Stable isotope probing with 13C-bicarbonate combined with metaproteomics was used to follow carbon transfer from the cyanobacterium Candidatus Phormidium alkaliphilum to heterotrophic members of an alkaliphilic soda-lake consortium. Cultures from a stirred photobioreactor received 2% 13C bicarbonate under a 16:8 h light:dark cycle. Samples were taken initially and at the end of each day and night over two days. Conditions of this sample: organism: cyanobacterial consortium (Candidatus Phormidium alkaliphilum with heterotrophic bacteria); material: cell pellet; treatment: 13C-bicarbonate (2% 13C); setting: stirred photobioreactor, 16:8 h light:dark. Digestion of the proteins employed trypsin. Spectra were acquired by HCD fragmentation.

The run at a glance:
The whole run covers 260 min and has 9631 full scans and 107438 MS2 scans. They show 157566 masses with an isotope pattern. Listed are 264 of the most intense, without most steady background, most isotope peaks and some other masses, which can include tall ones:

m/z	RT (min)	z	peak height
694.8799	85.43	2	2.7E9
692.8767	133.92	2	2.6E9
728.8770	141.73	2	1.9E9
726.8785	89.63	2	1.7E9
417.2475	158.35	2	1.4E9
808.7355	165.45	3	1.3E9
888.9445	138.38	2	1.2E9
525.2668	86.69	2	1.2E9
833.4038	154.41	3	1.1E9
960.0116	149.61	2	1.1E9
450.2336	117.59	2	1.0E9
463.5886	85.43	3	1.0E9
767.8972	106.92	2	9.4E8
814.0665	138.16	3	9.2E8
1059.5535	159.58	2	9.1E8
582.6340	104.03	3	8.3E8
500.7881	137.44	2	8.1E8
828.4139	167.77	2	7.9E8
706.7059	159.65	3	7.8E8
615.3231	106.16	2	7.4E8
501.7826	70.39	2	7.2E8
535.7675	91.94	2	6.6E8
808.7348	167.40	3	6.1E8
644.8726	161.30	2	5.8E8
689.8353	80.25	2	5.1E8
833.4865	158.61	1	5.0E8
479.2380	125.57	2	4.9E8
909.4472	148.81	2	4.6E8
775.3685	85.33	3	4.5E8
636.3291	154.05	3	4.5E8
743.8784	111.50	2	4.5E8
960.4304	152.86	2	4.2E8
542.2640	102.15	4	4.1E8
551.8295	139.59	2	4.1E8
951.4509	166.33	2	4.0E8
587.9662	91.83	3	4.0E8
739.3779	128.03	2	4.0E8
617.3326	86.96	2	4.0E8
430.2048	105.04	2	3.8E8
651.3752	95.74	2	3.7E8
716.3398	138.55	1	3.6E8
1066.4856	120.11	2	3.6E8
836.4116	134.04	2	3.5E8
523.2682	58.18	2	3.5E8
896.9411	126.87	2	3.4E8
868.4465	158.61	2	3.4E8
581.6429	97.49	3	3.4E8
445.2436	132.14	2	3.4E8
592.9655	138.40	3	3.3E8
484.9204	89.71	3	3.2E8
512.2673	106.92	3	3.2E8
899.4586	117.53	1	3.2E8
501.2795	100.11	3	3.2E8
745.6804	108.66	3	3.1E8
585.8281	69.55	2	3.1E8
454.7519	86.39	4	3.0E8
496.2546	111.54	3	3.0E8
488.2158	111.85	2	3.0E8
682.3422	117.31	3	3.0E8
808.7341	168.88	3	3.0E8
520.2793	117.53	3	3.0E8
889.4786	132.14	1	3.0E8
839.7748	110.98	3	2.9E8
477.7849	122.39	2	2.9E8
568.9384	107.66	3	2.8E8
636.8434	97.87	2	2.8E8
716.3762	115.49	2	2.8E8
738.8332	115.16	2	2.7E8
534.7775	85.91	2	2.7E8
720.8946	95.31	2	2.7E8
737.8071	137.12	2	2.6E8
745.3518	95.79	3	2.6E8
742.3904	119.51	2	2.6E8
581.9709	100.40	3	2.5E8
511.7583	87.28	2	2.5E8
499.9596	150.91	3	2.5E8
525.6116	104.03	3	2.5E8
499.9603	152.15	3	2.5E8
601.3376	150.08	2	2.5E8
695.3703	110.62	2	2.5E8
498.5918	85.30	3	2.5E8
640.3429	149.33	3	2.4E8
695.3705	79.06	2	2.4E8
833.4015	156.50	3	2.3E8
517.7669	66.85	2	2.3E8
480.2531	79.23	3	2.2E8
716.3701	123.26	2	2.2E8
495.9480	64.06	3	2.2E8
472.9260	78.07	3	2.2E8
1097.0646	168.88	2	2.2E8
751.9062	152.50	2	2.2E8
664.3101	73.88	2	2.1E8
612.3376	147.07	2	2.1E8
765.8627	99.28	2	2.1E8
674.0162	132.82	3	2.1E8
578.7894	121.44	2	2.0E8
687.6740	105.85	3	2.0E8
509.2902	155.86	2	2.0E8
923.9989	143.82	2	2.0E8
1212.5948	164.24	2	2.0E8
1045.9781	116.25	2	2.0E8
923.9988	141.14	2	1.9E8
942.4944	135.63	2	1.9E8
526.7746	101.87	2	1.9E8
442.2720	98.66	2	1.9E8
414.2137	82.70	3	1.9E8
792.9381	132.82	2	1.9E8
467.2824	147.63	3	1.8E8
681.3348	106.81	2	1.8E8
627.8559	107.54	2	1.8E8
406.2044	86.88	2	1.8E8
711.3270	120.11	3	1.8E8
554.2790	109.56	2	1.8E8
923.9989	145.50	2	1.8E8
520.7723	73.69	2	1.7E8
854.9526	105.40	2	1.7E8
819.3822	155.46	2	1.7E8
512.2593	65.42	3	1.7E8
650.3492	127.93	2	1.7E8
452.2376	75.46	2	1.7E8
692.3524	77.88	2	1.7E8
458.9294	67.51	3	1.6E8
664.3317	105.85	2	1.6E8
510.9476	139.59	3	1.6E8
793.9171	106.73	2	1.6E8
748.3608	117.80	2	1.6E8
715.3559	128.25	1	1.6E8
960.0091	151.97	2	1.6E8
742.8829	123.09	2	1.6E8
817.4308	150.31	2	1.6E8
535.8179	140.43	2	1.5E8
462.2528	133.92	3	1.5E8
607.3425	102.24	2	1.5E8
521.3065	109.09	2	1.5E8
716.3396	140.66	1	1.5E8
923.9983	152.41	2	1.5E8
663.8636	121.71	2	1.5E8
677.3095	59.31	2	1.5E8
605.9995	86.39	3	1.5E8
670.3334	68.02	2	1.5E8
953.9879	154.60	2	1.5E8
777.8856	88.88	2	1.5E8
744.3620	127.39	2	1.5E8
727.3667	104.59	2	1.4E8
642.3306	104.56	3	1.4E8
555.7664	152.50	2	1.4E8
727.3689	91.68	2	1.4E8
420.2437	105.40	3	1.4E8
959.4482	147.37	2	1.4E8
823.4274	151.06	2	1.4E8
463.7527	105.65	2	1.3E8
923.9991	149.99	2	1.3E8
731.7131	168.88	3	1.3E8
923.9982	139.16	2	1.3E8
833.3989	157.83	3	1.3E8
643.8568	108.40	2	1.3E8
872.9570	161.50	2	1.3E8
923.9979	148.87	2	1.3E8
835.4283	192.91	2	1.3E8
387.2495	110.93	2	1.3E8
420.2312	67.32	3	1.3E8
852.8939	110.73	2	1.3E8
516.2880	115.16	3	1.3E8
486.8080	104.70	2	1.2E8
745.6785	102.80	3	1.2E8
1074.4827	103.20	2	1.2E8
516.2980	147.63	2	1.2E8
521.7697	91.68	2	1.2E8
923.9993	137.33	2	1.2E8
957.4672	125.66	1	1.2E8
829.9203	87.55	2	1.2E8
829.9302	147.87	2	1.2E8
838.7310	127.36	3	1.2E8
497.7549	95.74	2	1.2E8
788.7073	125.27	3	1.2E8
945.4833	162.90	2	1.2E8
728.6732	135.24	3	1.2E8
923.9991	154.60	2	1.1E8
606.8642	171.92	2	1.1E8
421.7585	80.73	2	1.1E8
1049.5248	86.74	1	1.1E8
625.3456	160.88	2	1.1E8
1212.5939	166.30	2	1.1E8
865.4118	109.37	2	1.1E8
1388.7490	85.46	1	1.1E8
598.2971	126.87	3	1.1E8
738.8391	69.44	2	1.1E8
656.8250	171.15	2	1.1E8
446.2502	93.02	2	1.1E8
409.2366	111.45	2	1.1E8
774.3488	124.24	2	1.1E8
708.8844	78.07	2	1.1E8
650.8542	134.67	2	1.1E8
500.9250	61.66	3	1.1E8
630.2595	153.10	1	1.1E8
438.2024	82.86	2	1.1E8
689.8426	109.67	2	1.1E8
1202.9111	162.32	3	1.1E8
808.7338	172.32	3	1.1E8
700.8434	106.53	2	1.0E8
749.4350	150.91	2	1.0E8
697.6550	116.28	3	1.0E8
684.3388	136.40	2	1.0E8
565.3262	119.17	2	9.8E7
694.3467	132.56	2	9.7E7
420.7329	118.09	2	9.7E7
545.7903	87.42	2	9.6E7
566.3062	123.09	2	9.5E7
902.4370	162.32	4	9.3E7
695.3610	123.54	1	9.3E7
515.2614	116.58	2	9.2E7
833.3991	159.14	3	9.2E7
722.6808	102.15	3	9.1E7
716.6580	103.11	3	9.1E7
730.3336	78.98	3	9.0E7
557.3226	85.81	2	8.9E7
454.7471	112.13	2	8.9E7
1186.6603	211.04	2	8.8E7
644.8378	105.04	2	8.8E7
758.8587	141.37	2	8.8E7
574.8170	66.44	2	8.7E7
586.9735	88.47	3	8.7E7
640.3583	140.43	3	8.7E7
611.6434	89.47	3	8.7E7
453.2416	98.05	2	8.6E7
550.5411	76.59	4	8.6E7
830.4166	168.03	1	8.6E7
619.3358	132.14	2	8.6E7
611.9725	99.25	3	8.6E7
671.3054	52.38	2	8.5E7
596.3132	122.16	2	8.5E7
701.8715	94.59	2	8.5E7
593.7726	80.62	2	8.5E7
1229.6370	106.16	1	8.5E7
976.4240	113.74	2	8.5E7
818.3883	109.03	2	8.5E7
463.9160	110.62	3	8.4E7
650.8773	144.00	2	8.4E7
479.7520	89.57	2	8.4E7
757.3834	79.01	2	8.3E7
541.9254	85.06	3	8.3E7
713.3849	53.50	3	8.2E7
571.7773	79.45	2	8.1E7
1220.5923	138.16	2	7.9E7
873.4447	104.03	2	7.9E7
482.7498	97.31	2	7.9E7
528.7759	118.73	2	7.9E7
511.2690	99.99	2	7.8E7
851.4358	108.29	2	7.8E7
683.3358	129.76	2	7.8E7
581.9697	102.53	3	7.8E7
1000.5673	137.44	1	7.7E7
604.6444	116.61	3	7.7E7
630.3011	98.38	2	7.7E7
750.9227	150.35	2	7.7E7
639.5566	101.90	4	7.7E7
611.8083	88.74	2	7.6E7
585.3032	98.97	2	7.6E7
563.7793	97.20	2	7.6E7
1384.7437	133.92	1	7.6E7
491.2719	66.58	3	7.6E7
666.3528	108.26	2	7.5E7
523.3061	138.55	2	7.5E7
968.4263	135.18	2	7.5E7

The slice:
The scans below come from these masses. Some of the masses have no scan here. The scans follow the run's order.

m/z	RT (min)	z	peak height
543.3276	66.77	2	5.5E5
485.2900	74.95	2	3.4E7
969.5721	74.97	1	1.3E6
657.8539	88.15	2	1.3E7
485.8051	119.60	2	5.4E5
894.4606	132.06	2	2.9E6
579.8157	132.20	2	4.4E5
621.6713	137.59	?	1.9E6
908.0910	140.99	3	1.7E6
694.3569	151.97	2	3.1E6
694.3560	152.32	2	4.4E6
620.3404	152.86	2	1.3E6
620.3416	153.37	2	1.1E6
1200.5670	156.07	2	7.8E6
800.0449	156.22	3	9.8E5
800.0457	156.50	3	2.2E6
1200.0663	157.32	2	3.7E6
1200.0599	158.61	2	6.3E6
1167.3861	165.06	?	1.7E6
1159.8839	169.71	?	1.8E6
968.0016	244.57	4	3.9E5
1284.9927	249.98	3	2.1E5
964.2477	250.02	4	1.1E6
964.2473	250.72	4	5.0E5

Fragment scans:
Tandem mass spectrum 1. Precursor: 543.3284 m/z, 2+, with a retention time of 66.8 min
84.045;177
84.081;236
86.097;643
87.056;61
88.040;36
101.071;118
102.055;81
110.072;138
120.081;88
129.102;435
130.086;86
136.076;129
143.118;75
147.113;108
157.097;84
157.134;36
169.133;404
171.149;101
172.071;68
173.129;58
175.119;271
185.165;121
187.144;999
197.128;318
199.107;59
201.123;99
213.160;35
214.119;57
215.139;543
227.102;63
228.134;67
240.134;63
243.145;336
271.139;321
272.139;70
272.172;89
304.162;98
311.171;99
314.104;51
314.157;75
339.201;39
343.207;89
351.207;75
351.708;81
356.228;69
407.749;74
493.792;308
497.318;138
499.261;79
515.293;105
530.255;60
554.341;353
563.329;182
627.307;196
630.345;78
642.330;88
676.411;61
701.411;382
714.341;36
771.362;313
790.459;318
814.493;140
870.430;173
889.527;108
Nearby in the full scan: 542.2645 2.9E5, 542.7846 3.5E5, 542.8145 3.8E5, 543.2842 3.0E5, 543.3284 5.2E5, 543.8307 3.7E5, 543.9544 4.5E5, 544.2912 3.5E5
Marked peaks: y1 = 147.113; y4 = 563.329; y5 = 676.411; y6 = 790.459; y7 = 889.527; y8²⁺ = 493.792; b2 = 197.128; y1-H2O = 129.102; y1-NH3 = 130.086; a2 = 169.133; int. PVN = 311.171; imm K-NH3 = 84.081; imm L/I = 86.097; imm N = 87.056; imm Y = 136.076
Candidate: VPVNIYRPK
Certainty: 0.99
Probably mixed in: GGGVIFGPKPR, charge 2, m/z 542.82; its peaks: b3 = 172.071; y1 = 175.119; b4 = 271.139; y2 = 272.172; y4 = 497.318; y5 = 554.341; y6 = 701.411; y7 = 814.493

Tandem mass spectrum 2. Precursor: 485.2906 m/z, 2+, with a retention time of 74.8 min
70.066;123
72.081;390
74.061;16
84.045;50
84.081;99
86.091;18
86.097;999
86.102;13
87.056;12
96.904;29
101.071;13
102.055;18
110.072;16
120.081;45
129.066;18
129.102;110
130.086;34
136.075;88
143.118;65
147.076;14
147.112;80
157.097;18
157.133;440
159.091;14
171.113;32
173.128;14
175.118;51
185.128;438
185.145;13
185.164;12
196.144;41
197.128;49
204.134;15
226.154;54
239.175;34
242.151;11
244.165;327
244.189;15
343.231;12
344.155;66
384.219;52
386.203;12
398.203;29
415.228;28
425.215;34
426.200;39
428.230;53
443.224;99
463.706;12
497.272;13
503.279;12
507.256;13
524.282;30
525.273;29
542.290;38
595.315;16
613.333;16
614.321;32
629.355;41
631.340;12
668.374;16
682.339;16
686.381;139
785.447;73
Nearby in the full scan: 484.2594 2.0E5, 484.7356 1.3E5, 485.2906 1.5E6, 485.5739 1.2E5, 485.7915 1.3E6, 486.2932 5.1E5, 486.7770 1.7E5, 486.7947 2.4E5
Marked peaks: y1 = 147.112; y2 = 244.165; y3 = 343.231; y6 = 629.355; y7 = 686.381; y8 = 785.447; b2 = 185.128; y1-H2O = 129.102; y1-NH3 = 130.086; y2-H2O = 226.154; y7-H2O = 668.374; y8-H2O²⁺ = 384.219; a2 = 157.133; int. AV-CO = 143.118; int. VG = 157.097; int. AV = 171.113; int. VP = 197.128; int. GTNA = 344.155; int. TNAV = 386.203; imm P = 70.066; imm V = 72.081; imm T = 74.061; imm K-NH3 = 84.081; imm L/I = 86.097; imm N = 87.056
Candidate: LAVGTNAVPK
Certainty: 0.99

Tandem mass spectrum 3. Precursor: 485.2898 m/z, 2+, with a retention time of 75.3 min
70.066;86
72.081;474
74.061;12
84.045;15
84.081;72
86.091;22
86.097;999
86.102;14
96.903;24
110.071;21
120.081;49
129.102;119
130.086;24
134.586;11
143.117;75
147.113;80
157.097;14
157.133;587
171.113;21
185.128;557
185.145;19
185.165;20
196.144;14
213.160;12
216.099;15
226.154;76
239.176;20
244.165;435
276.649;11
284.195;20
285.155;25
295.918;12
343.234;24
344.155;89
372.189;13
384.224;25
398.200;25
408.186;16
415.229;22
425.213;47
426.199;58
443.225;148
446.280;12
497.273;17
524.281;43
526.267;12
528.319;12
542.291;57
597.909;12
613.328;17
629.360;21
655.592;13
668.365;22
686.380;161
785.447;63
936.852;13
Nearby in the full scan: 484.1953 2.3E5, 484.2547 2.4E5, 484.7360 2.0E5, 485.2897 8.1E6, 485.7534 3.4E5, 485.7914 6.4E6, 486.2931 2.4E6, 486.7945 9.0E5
Same precursor as scan 2. The peaks in common include scan 2's b2, y1, y2, y3, y6, y7 and y8.
Marked peaks: y1 = 147.113; y2 = 244.165; y3 = 343.234; y6 = 629.360; y7 = 686.380; y8 = 785.447; b2 = 185.128; b3 = 284.195; y1-H2O = 129.102; y1-NH3 = 130.086; y2-H2O = 226.154; y7-H2O = 668.365; y8-H2O²⁺ = 384.224; a2 = 157.133; int. AV-CO = 143.117; int. VG = 157.097; int. AV = 171.113; int. TN = 216.099; int. NAV = 285.155; int. GTNA = 344.155; int. VGTN = 372.189; imm P = 70.066; imm V = 72.081; imm T = 74.061; imm K-NH3 = 84.081; imm L/I = 86.097
Candidate: LAVGTNAVPK
Certainty: 0.99

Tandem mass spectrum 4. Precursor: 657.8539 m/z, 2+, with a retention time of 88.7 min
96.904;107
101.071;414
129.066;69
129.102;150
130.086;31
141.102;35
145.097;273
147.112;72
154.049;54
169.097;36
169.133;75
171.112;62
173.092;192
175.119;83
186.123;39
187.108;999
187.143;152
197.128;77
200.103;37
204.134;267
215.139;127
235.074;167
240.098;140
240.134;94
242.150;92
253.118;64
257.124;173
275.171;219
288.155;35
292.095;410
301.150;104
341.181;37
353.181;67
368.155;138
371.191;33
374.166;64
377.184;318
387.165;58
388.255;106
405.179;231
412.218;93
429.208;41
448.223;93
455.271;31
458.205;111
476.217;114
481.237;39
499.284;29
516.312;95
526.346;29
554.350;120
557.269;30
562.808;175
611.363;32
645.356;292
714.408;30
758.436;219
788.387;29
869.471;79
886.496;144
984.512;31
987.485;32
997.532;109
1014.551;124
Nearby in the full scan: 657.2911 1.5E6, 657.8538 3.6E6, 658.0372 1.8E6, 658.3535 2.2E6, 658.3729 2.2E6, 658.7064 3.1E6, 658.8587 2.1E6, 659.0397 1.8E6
Marked peaks: y1 = 147.112; y2 = 204.134; y3 = 275.171; y4 = 388.255; y5 = 516.312; y6 = 645.356; y7 = 758.436; y8 = 886.496; y9 = 1014.551; b2 = 173.092; b3 = 301.150; b4 = 429.208; b5 = 557.269; y1-H2O = 129.102; y1-NH3 = 130.086; y2-H2O = 186.123; y2-NH3 = 187.108; y5-NH3 = 499.284; y8-NH3 = 869.471; y9-NH3 = 997.532; y10-H2O²⁺ = 562.808; a2 = 145.097; int. AG = 129.066; int. AQ = 200.103; int. QI = 242.150; int. QQ = 257.124; int. QIE-H2O = 353.181; int. QIE = 371.191; imm Q = 101.071
Candidate: TAQQQIEQLAGK
Certainty: 0.99

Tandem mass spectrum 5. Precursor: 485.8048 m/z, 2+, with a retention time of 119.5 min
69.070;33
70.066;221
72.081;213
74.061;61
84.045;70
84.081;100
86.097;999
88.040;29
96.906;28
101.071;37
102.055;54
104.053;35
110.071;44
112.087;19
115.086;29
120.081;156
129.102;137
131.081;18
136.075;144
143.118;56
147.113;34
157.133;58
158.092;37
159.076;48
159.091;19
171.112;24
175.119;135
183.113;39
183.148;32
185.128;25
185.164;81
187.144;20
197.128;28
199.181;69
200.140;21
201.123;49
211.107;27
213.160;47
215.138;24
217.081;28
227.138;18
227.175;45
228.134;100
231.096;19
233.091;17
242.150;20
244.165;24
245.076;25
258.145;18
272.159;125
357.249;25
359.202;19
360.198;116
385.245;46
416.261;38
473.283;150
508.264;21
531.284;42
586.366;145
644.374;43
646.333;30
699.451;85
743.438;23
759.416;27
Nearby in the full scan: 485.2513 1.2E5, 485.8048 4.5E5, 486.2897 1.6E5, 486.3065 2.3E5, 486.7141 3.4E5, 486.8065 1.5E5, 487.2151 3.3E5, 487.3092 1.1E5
Marked peaks: y1 = 175.119; y4 = 360.198; y5 = 473.283; y6 = 586.366; y7 = 699.451; b2 = 159.076; b3 = 272.159; b4 = 385.245; y1-NH3 = 158.092; a1 = 74.061; a2 = 131.081; a3 = 244.165; a4 = 357.249; int. GI-CO = 143.118; int. GI = 171.112; int. II-CO = 199.181; int. II = 227.175; int. IGA = 242.150; imm L/I = 86.097; imm R-NH3 = 112.087
Candidate: TGIIIIGAGR
Certainty: 0.99

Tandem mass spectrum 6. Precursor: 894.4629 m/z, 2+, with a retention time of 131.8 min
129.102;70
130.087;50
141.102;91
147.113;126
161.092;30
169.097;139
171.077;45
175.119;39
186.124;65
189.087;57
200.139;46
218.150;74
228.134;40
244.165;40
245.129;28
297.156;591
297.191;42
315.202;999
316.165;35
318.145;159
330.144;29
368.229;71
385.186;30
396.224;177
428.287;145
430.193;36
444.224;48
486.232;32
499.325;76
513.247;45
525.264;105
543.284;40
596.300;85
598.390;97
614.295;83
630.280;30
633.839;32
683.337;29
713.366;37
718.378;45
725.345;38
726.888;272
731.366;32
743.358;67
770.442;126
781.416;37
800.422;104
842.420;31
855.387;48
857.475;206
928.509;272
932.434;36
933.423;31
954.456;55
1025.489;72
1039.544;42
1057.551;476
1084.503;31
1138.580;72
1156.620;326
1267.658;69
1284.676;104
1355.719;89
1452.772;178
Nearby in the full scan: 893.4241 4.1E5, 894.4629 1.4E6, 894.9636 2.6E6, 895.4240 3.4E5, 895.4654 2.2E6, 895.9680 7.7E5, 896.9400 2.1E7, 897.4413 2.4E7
Marked peaks: y1 = 147.113; y2 = 218.150; y3 = 315.202; y4 = 428.287; y5 = 499.325; y6 = 598.390; y8 = 770.442; y9 = 857.475; y10 = 928.509; y11 = 1057.551; y12 = 1156.620; y13 = 1284.676; y14 = 1355.719; y15 = 1452.772; y15²⁺ = 726.888; y16²⁺ = 800.422; b2 = 189.087; b7 = 731.366; y1-H2O = 129.102; y1-NH3 = 130.087; y2-H2O = 200.139; y3-H2O = 297.191; y11-H2O = 1039.544; y13-NH3 = 1267.658; y13-H2O²⁺ = 633.839; y15-NH3²⁺ = 718.378; b2-H2O = 171.077; b3-H2O = 318.145; b5-H2O = 486.232; b6-H2O = 614.295; b7-H2O = 713.366; a2 = 161.092; int. PA-CO = 141.102; int. PA = 169.097; int. QV = 228.134; int. FP = 245.129; int. PAQ = 297.156; int. FPA = 316.165; int. PAQV = 396.224; int. FPAQ = 444.224; int. PAQVE = 525.264; int. PAQVEA = 596.300
Candidate: TSFPAQVEASGDVALPAK
Certainty: 0.99

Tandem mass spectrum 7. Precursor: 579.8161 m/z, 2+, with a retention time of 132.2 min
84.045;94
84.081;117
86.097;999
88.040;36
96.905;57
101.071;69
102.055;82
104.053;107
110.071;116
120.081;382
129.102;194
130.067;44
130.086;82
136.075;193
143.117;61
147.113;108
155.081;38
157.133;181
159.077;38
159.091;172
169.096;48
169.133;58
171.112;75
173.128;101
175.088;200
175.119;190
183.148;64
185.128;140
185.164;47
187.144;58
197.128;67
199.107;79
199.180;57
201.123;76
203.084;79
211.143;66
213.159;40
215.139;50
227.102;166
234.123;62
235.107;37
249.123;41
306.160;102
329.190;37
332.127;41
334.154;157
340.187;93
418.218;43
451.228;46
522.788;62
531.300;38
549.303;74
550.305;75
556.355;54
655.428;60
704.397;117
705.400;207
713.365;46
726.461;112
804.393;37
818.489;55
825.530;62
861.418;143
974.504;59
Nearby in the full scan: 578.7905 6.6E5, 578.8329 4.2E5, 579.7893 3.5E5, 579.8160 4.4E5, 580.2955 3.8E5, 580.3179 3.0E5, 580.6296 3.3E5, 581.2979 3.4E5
Marked peaks: y1 = 175.119; y3 = 418.218; y4 = 531.300; y7 = 804.393; y8 = 861.418; y9 = 974.504; b2 = 185.128; a2 = 157.133; imm E-H2O = 84.045; imm L/I = 86.097; imm E = 102.055; imm W = 159.091
Candidate: IAIGSGELWGR
Certainty: 0.99

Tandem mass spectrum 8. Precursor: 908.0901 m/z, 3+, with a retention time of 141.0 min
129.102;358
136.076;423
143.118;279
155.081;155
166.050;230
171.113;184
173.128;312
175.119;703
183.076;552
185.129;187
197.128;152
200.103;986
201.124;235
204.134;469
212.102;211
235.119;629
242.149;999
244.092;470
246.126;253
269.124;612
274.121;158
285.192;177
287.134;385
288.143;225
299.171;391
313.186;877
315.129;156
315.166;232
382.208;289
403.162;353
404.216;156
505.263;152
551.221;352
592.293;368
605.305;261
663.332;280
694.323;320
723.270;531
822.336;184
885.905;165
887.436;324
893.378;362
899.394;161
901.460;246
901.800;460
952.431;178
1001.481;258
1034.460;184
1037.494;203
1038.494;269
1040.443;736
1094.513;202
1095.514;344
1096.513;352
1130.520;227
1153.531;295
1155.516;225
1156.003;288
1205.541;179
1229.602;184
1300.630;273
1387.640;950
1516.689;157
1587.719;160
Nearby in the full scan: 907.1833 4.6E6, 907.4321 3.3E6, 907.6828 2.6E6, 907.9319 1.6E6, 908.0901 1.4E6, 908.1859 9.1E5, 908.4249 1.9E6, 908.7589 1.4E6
Marked peaks: y1 = 175.119; y4 = 551.221; y6 = 723.270; y7 = 822.336; y8 = 893.378; y9 = 1040.443; y10 = 1153.531; y12 = 1387.640; y12²⁺ = 694.323; y13 = 1516.689; y14 = 1587.719; y17²⁺ = 952.431; y20²⁺ = 1156.003; y21²⁺ = 1205.541; b3 = 242.149; b4 = 313.186; y7-NH3²⁺ = 403.162; a4 = 285.192; imm Y = 136.076
Candidate: GAIAVDEYSQTAEPHIFAVGDC[Carbamidomethyl]TDR
Certainty: 0.90

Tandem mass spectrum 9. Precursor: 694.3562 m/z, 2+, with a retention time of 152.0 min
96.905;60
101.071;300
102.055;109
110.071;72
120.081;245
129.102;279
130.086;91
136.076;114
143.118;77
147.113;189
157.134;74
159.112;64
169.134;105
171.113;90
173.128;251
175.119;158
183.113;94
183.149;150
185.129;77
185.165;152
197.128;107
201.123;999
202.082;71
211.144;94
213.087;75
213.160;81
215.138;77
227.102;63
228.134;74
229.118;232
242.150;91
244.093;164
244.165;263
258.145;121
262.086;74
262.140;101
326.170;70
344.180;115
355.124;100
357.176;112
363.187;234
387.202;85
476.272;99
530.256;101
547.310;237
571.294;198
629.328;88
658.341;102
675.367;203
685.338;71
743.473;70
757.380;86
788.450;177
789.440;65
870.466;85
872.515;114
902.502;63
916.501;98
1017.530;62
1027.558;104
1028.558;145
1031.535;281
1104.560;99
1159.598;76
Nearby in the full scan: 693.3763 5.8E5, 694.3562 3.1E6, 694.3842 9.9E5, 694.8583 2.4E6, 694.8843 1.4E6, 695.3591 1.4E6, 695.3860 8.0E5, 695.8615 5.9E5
Marked peaks: nothing assigned
Candidate: none found

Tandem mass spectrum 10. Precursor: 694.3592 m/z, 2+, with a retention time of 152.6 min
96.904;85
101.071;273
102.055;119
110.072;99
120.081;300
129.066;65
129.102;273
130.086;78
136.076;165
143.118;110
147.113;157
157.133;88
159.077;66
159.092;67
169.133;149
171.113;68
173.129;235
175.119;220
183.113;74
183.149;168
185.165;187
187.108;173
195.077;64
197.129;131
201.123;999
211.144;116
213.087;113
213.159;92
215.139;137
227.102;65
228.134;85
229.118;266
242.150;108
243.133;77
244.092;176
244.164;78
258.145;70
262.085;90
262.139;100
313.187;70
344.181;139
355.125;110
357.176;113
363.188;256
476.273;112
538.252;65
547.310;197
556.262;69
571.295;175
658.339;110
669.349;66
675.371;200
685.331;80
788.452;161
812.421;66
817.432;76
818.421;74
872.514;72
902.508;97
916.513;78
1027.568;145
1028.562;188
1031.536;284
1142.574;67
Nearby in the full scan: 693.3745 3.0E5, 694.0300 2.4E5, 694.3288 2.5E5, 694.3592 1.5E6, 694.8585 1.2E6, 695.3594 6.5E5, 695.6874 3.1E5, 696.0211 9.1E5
Marked peaks: nothing assigned
Candidate: unassigned

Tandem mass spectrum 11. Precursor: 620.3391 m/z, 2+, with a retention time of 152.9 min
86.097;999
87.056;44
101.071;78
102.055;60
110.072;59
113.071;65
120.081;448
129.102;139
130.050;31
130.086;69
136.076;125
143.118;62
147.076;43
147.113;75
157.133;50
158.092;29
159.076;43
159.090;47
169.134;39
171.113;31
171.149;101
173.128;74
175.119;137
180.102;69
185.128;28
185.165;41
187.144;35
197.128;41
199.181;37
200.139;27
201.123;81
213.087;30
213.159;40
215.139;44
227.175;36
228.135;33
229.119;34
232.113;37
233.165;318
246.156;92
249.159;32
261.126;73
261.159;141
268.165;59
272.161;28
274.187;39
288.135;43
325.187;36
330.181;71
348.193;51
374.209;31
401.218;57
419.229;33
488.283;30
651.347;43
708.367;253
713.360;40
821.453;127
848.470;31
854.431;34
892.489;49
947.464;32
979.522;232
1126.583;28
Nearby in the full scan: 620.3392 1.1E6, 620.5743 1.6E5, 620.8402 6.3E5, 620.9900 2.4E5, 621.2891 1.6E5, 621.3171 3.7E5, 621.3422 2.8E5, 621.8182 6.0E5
Marked peaks: y1 = 175.119; y2 = 246.156; y4 = 488.283; y5 = 651.347; y6 = 708.367; y7 = 821.453; y8 = 892.489; y9 = 979.522; y10 = 1126.583; b2 = 261.159; b3 = 348.193; b4 = 419.229; y1-NH3 = 158.092; b3-H2O = 330.181; b4-H2O = 401.218; a2 = 233.165; int. IG-CO = 143.118; int. AI-CO = 157.133; int. SA = 159.076; int. IG = 171.113; int. AI = 185.128; int. SAI = 272.161; imm L/I = 86.097; imm E = 102.055; imm F = 120.081; imm Y = 136.076
Candidate: IFSAIGYLEAR
Certainty: 0.99

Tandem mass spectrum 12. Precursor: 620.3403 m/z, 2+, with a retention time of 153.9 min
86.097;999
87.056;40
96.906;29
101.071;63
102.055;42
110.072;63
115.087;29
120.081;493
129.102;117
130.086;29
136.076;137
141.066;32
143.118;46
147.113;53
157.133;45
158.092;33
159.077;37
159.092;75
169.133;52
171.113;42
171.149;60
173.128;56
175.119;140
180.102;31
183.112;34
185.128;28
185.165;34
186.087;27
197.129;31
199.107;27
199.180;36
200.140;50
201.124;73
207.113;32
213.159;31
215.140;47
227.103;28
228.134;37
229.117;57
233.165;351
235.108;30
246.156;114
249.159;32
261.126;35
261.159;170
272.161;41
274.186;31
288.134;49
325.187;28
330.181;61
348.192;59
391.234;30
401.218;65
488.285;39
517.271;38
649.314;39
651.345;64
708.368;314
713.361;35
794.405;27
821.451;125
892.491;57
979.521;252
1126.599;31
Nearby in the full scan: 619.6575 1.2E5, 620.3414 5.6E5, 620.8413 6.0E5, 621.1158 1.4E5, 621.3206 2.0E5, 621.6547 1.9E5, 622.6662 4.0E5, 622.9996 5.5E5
Same precursor as scan 11. Recurring here: scan 11's y2, y4, y5, y6, y7, y8, y9 and y10.
Marked peaks: y1 = 175.119; y2 = 246.156; y4 = 488.285; y5 = 651.345; y6 = 708.368; y7 = 821.451; y8 = 892.491; y9 = 979.521; y10 = 1126.599; b2 = 261.159; b3 = 348.192; y1-NH3 = 158.092; b3-H2O = 330.181; b4-H2O = 401.218; a2 = 233.165; int. SA-H2O = 141.066; int. IG-CO = 143.118; int. AI-CO = 157.133; int. SA = 159.077; int. IG = 171.113; int. AI = 185.128; int. FS-CO = 207.113; int. FS = 235.108; int. SAI = 272.161; imm L/I = 86.097; imm E = 102.055; imm F = 120.081; imm Y = 136.076
Candidate: IFSAIGYLEAR
Certainty: 0.99

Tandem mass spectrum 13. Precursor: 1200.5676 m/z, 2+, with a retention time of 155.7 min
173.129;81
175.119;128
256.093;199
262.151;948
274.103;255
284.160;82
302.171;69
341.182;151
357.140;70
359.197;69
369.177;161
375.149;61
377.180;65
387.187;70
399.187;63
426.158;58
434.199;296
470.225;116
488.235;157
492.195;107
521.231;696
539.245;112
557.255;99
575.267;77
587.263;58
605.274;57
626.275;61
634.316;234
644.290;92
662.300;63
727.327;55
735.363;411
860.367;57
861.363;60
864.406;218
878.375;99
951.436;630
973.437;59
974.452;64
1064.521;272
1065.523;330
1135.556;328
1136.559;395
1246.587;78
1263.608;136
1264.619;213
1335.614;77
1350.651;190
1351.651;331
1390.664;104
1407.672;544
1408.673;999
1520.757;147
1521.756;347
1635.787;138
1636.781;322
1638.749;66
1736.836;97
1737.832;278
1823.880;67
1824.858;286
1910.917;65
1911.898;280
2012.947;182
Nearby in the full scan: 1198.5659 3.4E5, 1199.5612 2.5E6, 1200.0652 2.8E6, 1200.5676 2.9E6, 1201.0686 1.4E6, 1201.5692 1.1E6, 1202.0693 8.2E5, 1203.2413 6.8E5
Marked peaks: y1 = 175.119; y2 = 262.151; y3 = 377.180; y4 = 434.199; y5 = 521.231; y6 = 634.316; y7 = 735.363; y8 = 864.406; y9 = 951.436; y10 = 1064.521; y11 = 1135.556; y12 = 1263.608; y13 = 1350.651; y14 = 1407.672; y15 = 1520.757; y16 = 1635.787; y17 = 1736.836; b3 = 274.103; b4 = 387.187; b5 = 488.235; b6 = 575.267; b7 = 662.300; b9 = 878.375; y12-NH3 = 1246.587; b3-H2O = 256.093; b4-H2O = 369.177; b5-H2O = 470.225; b6-H2O = 557.255; b7-H2O = 644.290; b9-H2O = 860.367; int. SIT-H2O = 284.160; int. SIT = 302.171; b9-H2O iso1 = 861.363; y10 iso1 = 1065.523; y11 iso1 = 1136.559; y12 iso1 = 1264.619; y13 iso1 = 1351.651; y14 iso1 = 1408.673; y15 iso1 = 1521.756; y16 iso1 = 1636.781; y17 iso1 = 1737.832
Candidate: ADSITSSTDLGSQALSETLSGDSR as its M+2 isotope
Certainty: 0.99

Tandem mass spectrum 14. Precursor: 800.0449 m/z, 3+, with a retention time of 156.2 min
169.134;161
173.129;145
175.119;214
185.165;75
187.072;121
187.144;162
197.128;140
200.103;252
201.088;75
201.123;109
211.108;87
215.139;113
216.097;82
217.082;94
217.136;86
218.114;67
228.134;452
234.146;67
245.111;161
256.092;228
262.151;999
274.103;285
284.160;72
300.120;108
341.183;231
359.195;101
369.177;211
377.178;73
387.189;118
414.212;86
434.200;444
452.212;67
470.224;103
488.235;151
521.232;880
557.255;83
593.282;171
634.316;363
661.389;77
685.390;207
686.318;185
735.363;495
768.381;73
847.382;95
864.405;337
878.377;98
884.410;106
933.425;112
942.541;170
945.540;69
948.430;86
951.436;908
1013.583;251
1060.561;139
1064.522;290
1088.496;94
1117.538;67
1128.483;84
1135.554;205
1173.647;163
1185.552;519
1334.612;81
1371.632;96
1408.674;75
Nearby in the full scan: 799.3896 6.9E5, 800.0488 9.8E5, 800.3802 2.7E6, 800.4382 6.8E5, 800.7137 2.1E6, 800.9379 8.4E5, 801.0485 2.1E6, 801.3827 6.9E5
Marked peaks: y1 = 175.119; y2 = 262.151; y3 = 377.178; y4 = 434.200; y5 = 521.232; y6 = 634.316; y7 = 735.363; y8 = 864.405; y9 = 951.436; y10 = 1064.522; y11 = 1135.554; b2 = 187.072; b3 = 274.103; b4 = 387.189; b5 = 488.235; b9 = 878.377; b14 = 1334.612; y8-NH3 = 847.382; y9-H2O = 933.425; y11-H2O = 1117.538; b3-H2O = 256.092; b4-H2O = 369.177; b5-H2O = 470.224; b6-H2O = 557.255; a4 = 359.195; int. SI-CO = 173.129; int. IT-CO = 187.144; int. IT-H2O = 197.128; int. QA = 200.103; int. SI = 201.123; int. IT = 215.139; int. SQ = 216.097; int. TD = 217.082
Candidate: ADSITSSTDLGSQALSETLSGDSR
Certainty: 0.99

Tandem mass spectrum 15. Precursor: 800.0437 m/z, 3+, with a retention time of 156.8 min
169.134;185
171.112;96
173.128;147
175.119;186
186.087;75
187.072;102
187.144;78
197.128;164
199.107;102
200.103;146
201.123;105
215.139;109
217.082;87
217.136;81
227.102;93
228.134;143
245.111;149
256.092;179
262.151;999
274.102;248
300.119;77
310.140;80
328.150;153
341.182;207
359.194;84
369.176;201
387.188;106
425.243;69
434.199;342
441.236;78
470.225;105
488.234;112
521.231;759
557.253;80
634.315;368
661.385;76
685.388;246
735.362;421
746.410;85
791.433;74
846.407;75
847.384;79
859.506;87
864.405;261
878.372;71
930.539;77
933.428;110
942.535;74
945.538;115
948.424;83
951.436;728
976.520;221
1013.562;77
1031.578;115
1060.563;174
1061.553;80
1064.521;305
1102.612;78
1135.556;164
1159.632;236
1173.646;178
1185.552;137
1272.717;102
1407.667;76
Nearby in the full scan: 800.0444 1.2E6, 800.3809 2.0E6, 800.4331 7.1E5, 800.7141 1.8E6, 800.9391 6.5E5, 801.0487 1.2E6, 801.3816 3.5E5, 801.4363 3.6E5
Same precursor as scan 14. Shared peaks include scan 14's y4, y5, y6, y7, y8, y9, y10 and y11.
Marked peaks: y1 = 175.119; y2 = 262.151; y4 = 434.199; y5 = 521.231; y6 = 634.315; y7 = 735.362; y8 = 864.405; y9 = 951.436; y10 = 1064.521; y11 = 1135.556; y14 = 1407.667; b2 = 187.072; b3 = 274.102; b4 = 387.188; b5 = 488.234; b9 = 878.372; y8-NH3 = 847.384; y9-H2O = 933.428; b3-H2O = 256.092; b4-H2O = 369.176; b5-H2O = 470.225; b6-H2O = 557.253; a4 = 359.194; int. LG = 171.112; int. SI-CO = 173.128; int. IT-CO = 187.144; int. IT-H2O = 197.128; int. QA = 200.103; int. SI = 201.123; int. IT = 215.139; int. TD = 217.082
Candidate: ADSITSSTDLGSQALSETLSGDSR
Certainty: 0.99

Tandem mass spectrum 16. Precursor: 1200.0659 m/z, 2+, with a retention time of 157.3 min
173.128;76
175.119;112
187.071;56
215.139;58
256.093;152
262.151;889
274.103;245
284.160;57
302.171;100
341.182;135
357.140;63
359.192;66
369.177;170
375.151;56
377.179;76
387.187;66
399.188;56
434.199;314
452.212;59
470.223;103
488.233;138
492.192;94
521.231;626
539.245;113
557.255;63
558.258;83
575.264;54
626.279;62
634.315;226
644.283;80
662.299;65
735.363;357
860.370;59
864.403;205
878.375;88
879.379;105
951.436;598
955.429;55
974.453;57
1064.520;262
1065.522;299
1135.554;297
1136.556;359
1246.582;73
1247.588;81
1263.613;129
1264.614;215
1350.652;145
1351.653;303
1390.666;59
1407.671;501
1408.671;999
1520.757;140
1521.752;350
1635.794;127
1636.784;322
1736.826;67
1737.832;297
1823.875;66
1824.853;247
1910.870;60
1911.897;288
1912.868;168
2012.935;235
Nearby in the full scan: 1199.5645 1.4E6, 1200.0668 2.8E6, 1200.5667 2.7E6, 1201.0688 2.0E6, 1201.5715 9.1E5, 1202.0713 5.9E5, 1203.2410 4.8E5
Marked peaks: y1 = 175.119; y2 = 262.151; y3 = 377.179; y4 = 434.199; y5 = 521.231; y6 = 634.315; y7 = 735.363; y8 = 864.403; y9 = 951.436; y10 = 1064.520; y11 = 1135.554; y12 = 1263.613; y13 = 1350.652; y14 = 1407.671; y15 = 1520.757; y16 = 1635.794; y17 = 1736.826; y18 = 1823.875; b2 = 187.071; b3 = 274.103; b4 = 387.187; b5 = 488.233; b6 = 575.264; b7 = 662.299; b9 = 878.375; y12-NH3 = 1246.582; b3-H2O = 256.093; b4-H2O = 369.177; b5-H2O = 470.223; b6-H2O = 557.255; b7-H2O = 644.283; b9-H2O = 860.370; a4 = 359.192; int. IT = 215.139; int. SIT-H2O = 284.160; int. SIT = 302.171; b6-H2O iso1 = 558.258; b9 iso1 = 879.379; y10 iso1 = 1065.522; y11 iso1 = 1136.556; y12-NH3 iso1 = 1247.588; y12 iso1 = 1264.614; y13 iso1 = 1351.653; y14 iso1 = 1408.671; y15 iso1 = 1521.752; y16 iso1 = 1636.784; y17 iso1 = 1737.832
Candidate: ADSITSSTDLGSQALSETLSGDSR as its M+1 isotope
Certainty: 0.99

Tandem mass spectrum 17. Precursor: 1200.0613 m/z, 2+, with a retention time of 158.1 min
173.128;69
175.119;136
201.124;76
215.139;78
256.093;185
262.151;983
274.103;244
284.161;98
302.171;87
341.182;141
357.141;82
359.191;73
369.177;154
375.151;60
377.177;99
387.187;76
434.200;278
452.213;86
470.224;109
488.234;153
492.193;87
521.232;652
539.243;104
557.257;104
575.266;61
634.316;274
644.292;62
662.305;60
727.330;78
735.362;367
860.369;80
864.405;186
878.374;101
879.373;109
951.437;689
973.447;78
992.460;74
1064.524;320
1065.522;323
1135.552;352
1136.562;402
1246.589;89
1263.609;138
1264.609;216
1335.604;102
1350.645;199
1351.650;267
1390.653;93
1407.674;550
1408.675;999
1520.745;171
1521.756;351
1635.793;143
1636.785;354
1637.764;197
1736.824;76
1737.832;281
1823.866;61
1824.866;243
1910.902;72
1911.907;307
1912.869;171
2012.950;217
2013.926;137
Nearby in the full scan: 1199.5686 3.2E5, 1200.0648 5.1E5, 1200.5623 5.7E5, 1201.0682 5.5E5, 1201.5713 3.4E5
Marked peaks: y1 = 175.119; y2 = 262.151; y3 = 377.177; y4 = 434.200; y5 = 521.232; y6 = 634.316; y7 = 735.362; y8 = 864.405; y9 = 951.437; y10 = 1064.524; y11 = 1135.552; y12 = 1263.609; y13 = 1350.645; y14 = 1407.674; y15 = 1520.745; y16 = 1635.793; y17 = 1736.824; y18 = 1823.866; y19 = 1910.902; b3 = 274.103; b4 = 387.187; b5 = 488.234; b6 = 575.266; b7 = 662.305; b9 = 878.374; y12-NH3 = 1246.589; y14-NH3 = 1390.653; b3-H2O = 256.093; b4-H2O = 369.177; b5-H2O = 470.224; b6-H2O = 557.257; b7-H2O = 644.292; b9-H2O = 860.369; b10-H2O = 973.447; a4 = 359.191; int. SI-CO = 173.128; int. SI = 201.124; int. IT = 215.139; int. SIT-H2O = 284.161; int. SIT = 302.171; b9 iso1 = 879.373; y10 iso1 = 1065.522; y11 iso1 = 1136.562; y12 iso1 = 1264.609; y13 iso1 = 1351.650; y14 iso1 = 1408.675; y15 iso1 = 1521.756; y16 iso1 = 1636.785; y17 iso1 = 1737.832; y18 iso1 = 1824.866; y19 iso1 = 1911.907
Candidate: ADSITSSTDLGSQALSETLSGDSR as its M+1 isotope
Certainty: 0.85

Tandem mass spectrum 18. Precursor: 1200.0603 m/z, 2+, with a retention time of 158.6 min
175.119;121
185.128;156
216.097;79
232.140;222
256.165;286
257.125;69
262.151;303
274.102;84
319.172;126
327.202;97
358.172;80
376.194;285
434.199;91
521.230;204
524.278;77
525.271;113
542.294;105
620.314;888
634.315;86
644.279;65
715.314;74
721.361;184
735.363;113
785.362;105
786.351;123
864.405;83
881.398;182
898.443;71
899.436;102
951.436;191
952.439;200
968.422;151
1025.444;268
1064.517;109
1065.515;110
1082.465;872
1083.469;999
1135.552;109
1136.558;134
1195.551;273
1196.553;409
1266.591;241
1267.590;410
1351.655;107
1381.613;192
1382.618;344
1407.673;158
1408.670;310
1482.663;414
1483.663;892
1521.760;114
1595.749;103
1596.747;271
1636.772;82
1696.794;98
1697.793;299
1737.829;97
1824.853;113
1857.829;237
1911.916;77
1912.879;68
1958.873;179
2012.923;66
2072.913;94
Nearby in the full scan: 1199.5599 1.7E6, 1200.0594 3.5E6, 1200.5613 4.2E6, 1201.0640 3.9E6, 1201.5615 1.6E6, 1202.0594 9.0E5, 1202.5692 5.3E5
Relative to scan 14, this peptide measures about 0.99 Da heavier. Recurring here: that scan's y4, y5, y6, y7, y8, y9, y10 and y11.
Marked peaks: y1 = 175.119; y2 = 262.151; y4 = 434.199; y5 = 521.230; y6 = 634.315; y7 = 735.363; y8 = 864.405; y9 = 951.436; y10 = 1064.517; y11 = 1135.552; y14 = 1408.670; y15 = 1521.760; y16 = 1636.772; y17 = 1737.829; y18 = 1824.853; y20 = 2012.923; b3 = 274.102; b7-H2O = 644.279; y9 iso1 = 952.439; y10 iso1 = 1065.515; y11 iso1 = 1136.558
Candidate: ADSITSSTDLGSQ[Deamidated]ALSETLSGDSR
Certainty: 0.90

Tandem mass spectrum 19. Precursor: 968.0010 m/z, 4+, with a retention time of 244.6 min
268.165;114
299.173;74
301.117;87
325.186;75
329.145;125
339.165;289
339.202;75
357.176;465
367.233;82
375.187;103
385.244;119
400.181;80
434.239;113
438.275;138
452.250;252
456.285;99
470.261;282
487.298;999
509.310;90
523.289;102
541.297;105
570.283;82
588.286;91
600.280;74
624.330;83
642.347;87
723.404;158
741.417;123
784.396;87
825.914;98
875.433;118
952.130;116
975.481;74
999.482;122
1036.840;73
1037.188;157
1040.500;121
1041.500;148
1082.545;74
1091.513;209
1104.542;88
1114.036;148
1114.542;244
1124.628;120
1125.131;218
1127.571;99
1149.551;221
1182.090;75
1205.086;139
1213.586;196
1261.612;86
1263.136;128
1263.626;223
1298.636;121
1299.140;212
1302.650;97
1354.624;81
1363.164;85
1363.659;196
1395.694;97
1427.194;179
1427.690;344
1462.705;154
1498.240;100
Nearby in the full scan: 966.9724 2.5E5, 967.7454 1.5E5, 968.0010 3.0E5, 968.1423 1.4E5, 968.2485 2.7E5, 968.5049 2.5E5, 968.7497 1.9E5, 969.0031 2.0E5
Marked peaks: y4 = 487.298; y7 = 875.433; y9 = 1091.513; y11 = 1261.612; y18²⁺ = 1040.500; y19²⁺ = 1114.036; y20²⁺ = 1149.551; y21²⁺ = 1213.586; y22²⁺ = 1263.136; y23²⁺ = 1298.636; y24²⁺ = 1363.164; y26²⁺ = 1427.194; y27²⁺ = 1462.705; y27³⁺ = 975.481; y28²⁺ = 1498.240; y29³⁺ = 1036.840; b4 = 375.187; y21-NH3²⁺ = 1205.086; y24-NH3²⁺ = 1354.624; b4-H2O = 357.176; b5-H2O = 470.261; b6-H2O = 541.297; b7-H2O = 642.347; b8-H2O = 741.417; b13-H2O = 1124.628; int. AVQ = 299.173; int. AGAE = 329.145; int. IATV = 385.244; y19²⁺ iso1 = 1114.542; y23²⁺ iso1 = 1299.140; y24²⁺ iso1 = 1363.659; y26²⁺ iso1 = 1427.690
Candidate: ATTTIATVLAAGAEAVQAFSDIDKLM[Oxidation]AVSESWDPSKR as its M+2 isotope
Certainty: 0.90

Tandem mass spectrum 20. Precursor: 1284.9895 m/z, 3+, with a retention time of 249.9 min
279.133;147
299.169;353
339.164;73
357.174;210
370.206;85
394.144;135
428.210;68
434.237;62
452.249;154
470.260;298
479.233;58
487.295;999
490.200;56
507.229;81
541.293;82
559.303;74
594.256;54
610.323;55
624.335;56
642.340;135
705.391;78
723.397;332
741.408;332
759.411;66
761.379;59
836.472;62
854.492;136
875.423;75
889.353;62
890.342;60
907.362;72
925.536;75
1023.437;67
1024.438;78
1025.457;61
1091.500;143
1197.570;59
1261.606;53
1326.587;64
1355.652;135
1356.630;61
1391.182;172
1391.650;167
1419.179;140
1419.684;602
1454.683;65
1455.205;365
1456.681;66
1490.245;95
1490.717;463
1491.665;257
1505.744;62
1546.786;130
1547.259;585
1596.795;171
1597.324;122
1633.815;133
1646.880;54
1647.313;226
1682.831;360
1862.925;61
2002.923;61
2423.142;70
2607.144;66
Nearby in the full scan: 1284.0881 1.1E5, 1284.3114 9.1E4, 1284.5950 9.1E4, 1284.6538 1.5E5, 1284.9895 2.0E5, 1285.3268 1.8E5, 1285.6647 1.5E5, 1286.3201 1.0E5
Marked peaks: y4 = 487.295; y7 = 875.423; y9 = 1091.500; y11 = 1261.606; y13 = 1505.744; y14 = 1633.815; y24²⁺ = 1355.652; y25²⁺ = 1391.182; y26²⁺ = 1419.684; y27²⁺ = 1455.205; y28²⁺ = 1490.717; y29²⁺ = 1547.259; y30²⁺ = 1596.795; y31²⁺ = 1647.313; y32²⁺ = 1682.831; b6 = 559.303; b8 = 759.411; y21-NH3²⁺ = 1197.570; b4-H2O = 357.174; b5-H2O = 470.260; b6-H2O = 541.293; b7-H2O = 642.340; b8-H2O = 741.408; b9-H2O = 854.492; b10-H2O = 925.536; int. DPSK = 428.210
Candidate: ATTTIATVLAAGAEAVQ[Deamidated]AFSDIDKLMAVSESWDPSKR as its M+1 isotope
Certainty: 0.90

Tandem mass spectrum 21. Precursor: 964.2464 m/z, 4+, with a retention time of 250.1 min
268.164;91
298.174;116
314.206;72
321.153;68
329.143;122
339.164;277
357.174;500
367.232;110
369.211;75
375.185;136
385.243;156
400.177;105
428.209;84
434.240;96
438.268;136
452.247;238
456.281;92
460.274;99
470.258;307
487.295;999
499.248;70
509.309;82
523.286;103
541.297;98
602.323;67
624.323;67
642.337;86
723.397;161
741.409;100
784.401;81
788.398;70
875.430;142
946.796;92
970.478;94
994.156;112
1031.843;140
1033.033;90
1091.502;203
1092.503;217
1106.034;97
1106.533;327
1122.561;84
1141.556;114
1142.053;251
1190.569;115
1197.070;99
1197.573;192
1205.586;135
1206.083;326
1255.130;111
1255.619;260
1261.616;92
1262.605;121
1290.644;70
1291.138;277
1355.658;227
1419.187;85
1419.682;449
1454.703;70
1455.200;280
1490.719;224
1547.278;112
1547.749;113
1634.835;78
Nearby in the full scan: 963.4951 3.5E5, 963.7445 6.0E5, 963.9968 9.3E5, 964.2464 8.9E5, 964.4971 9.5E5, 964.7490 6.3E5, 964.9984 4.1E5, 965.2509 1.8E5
Marked peaks: y4 = 487.295; y5 = 602.323; y6 = 788.398; y7 = 875.430; y9 = 1091.502; y10 = 1190.569; y11 = 1261.616; y19²⁺ = 1106.034; y20²⁺ = 1141.556; y21²⁺ = 1205.586; y22²⁺ = 1255.130; y23²⁺ = 1290.644; y26²⁺ = 1419.187; y27²⁺ = 1454.703; b4 = 375.185; y21-NH3²⁺ = 1197.070; b4-H2O = 357.174; b5-H2O = 470.258; b6-H2O = 541.297; b7-H2O = 642.337; b8-H2O = 741.409; int. TVL = 314.206; int. AGAE = 329.143; int. IATV = 385.243; int. EAVQ = 428.209; y9 iso1 = 1092.503; y19²⁺ iso1 = 1106.533; y20²⁺ iso1 = 1142.053; y21-NH3²⁺ iso1 = 1197.573; y21²⁺ iso1 = 1206.083; y23²⁺ iso1 = 1291.138; y26²⁺ iso1 = 1419.682; y27²⁺ iso1 = 1455.200
Candidate: ATTTIATVLAAGAEAVQAFSDIDKLMAVSESWDPSKR as its M+3 isotope
Certainty: 0.80
Also possible: ATTTIATVLAAGAEAVQ[Deamidated]AFSDIDKLMAVSESWDPSKR as its M+2 isotope, 0.10

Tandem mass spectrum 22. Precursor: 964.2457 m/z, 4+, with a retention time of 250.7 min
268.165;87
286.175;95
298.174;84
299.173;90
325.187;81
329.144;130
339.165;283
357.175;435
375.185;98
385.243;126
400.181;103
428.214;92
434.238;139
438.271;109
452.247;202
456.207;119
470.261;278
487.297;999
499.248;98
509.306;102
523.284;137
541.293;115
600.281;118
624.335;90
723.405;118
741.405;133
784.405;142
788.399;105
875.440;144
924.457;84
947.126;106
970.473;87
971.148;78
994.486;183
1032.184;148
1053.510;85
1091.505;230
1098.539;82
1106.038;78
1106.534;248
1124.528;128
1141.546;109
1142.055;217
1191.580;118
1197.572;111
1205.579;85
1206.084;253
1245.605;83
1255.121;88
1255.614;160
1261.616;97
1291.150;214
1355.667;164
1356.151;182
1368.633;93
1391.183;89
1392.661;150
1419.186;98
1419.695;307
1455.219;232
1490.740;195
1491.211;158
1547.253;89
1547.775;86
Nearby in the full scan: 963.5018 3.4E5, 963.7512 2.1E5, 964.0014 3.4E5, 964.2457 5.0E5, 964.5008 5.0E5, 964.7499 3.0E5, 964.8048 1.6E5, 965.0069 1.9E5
Marked peaks: y4 = 487.297; y6 = 788.399; y7 = 875.440; y9 = 1091.505; y11 = 1261.616; y12 = 1392.661; y19²⁺ = 1106.038; y20²⁺ = 1141.546; y21²⁺ = 1205.579; y22²⁺ = 1255.121; y26²⁺ = 1419.186; b4 = 375.185; b4-H2O = 357.175; b5-H2O = 470.261; b6-H2O = 541.293; b8-H2O = 741.405; int. TIA-H2O = 268.165; int. TIA = 286.175; int. AVQ = 299.173; int. AGAE = 329.144; int. IATV = 385.243; int. EAVQ = 428.214; y19²⁺ iso1 = 1106.534; y20²⁺ iso1 = 1142.055; y21²⁺ iso1 = 1206.084; y22²⁺ iso1 = 1255.614; y26²⁺ iso1 = 1419.695
Candidate: ATTTIATVLAAGAEAVQAFSDIDKLMAVSESWDPSKR as its M+3 isotope
Certainty: 0.75
Also possible: ATTTIATVLAAGAEAVQ[Deamidated]AFSDIDKLMAVSESWDPSKR as its M+2 isotope, 0.15

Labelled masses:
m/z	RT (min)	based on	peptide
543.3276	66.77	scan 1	VPVNIYRPK
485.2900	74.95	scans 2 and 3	LAVGTNAVPK
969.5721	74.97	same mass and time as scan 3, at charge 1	LAVGTNAVPK
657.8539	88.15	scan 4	TAQQQIEQLAGK
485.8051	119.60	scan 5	TGIIIIGAGR
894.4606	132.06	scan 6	TSFPAQVEASGDVALPAK
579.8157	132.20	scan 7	IAIGSGELWGR
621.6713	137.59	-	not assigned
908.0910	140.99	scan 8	GAIAVDEYSQTAEPHIFAVGDC[Carbamidomethyl]TDR
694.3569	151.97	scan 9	not assigned
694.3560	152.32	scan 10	not assigned
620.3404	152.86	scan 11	IFSAIGYLEAR
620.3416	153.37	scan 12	IFSAIGYLEAR
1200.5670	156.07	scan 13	ADSITSSTDLGSQALSETLSGDSR as its M+2 isotope
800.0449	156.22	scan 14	ADSITSSTDLGSQALSETLSGDSR
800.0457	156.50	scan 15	ADSITSSTDLGSQALSETLSGDSR
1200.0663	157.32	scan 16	ADSITSSTDLGSQALSETLSGDSR as its M+1 isotope
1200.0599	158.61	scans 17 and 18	ADSITSSTDLGSQ[Deamidated]ALSETLSGDSR
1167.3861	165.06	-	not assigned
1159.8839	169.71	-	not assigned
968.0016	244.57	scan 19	ATTTIATVLAAGAEAVQAFSDIDKLM[Oxidation]AVSESWDPSKR as its M+2 isotope
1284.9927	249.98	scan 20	ATTTIATVLAAGAEAVQ[Deamidated]AFSDIDKLMAVSESWDPSKR as its M+1 isotope
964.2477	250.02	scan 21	ATTTIATVLAAGAEAVQAFSDIDKLMAVSESWDPSKR as its M+3 isotope (uncertain)
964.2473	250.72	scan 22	ATTTIATVLAAGAEAVQAFSDIDKLMAVSESWDPSKR as its M+3 isotope (uncertain)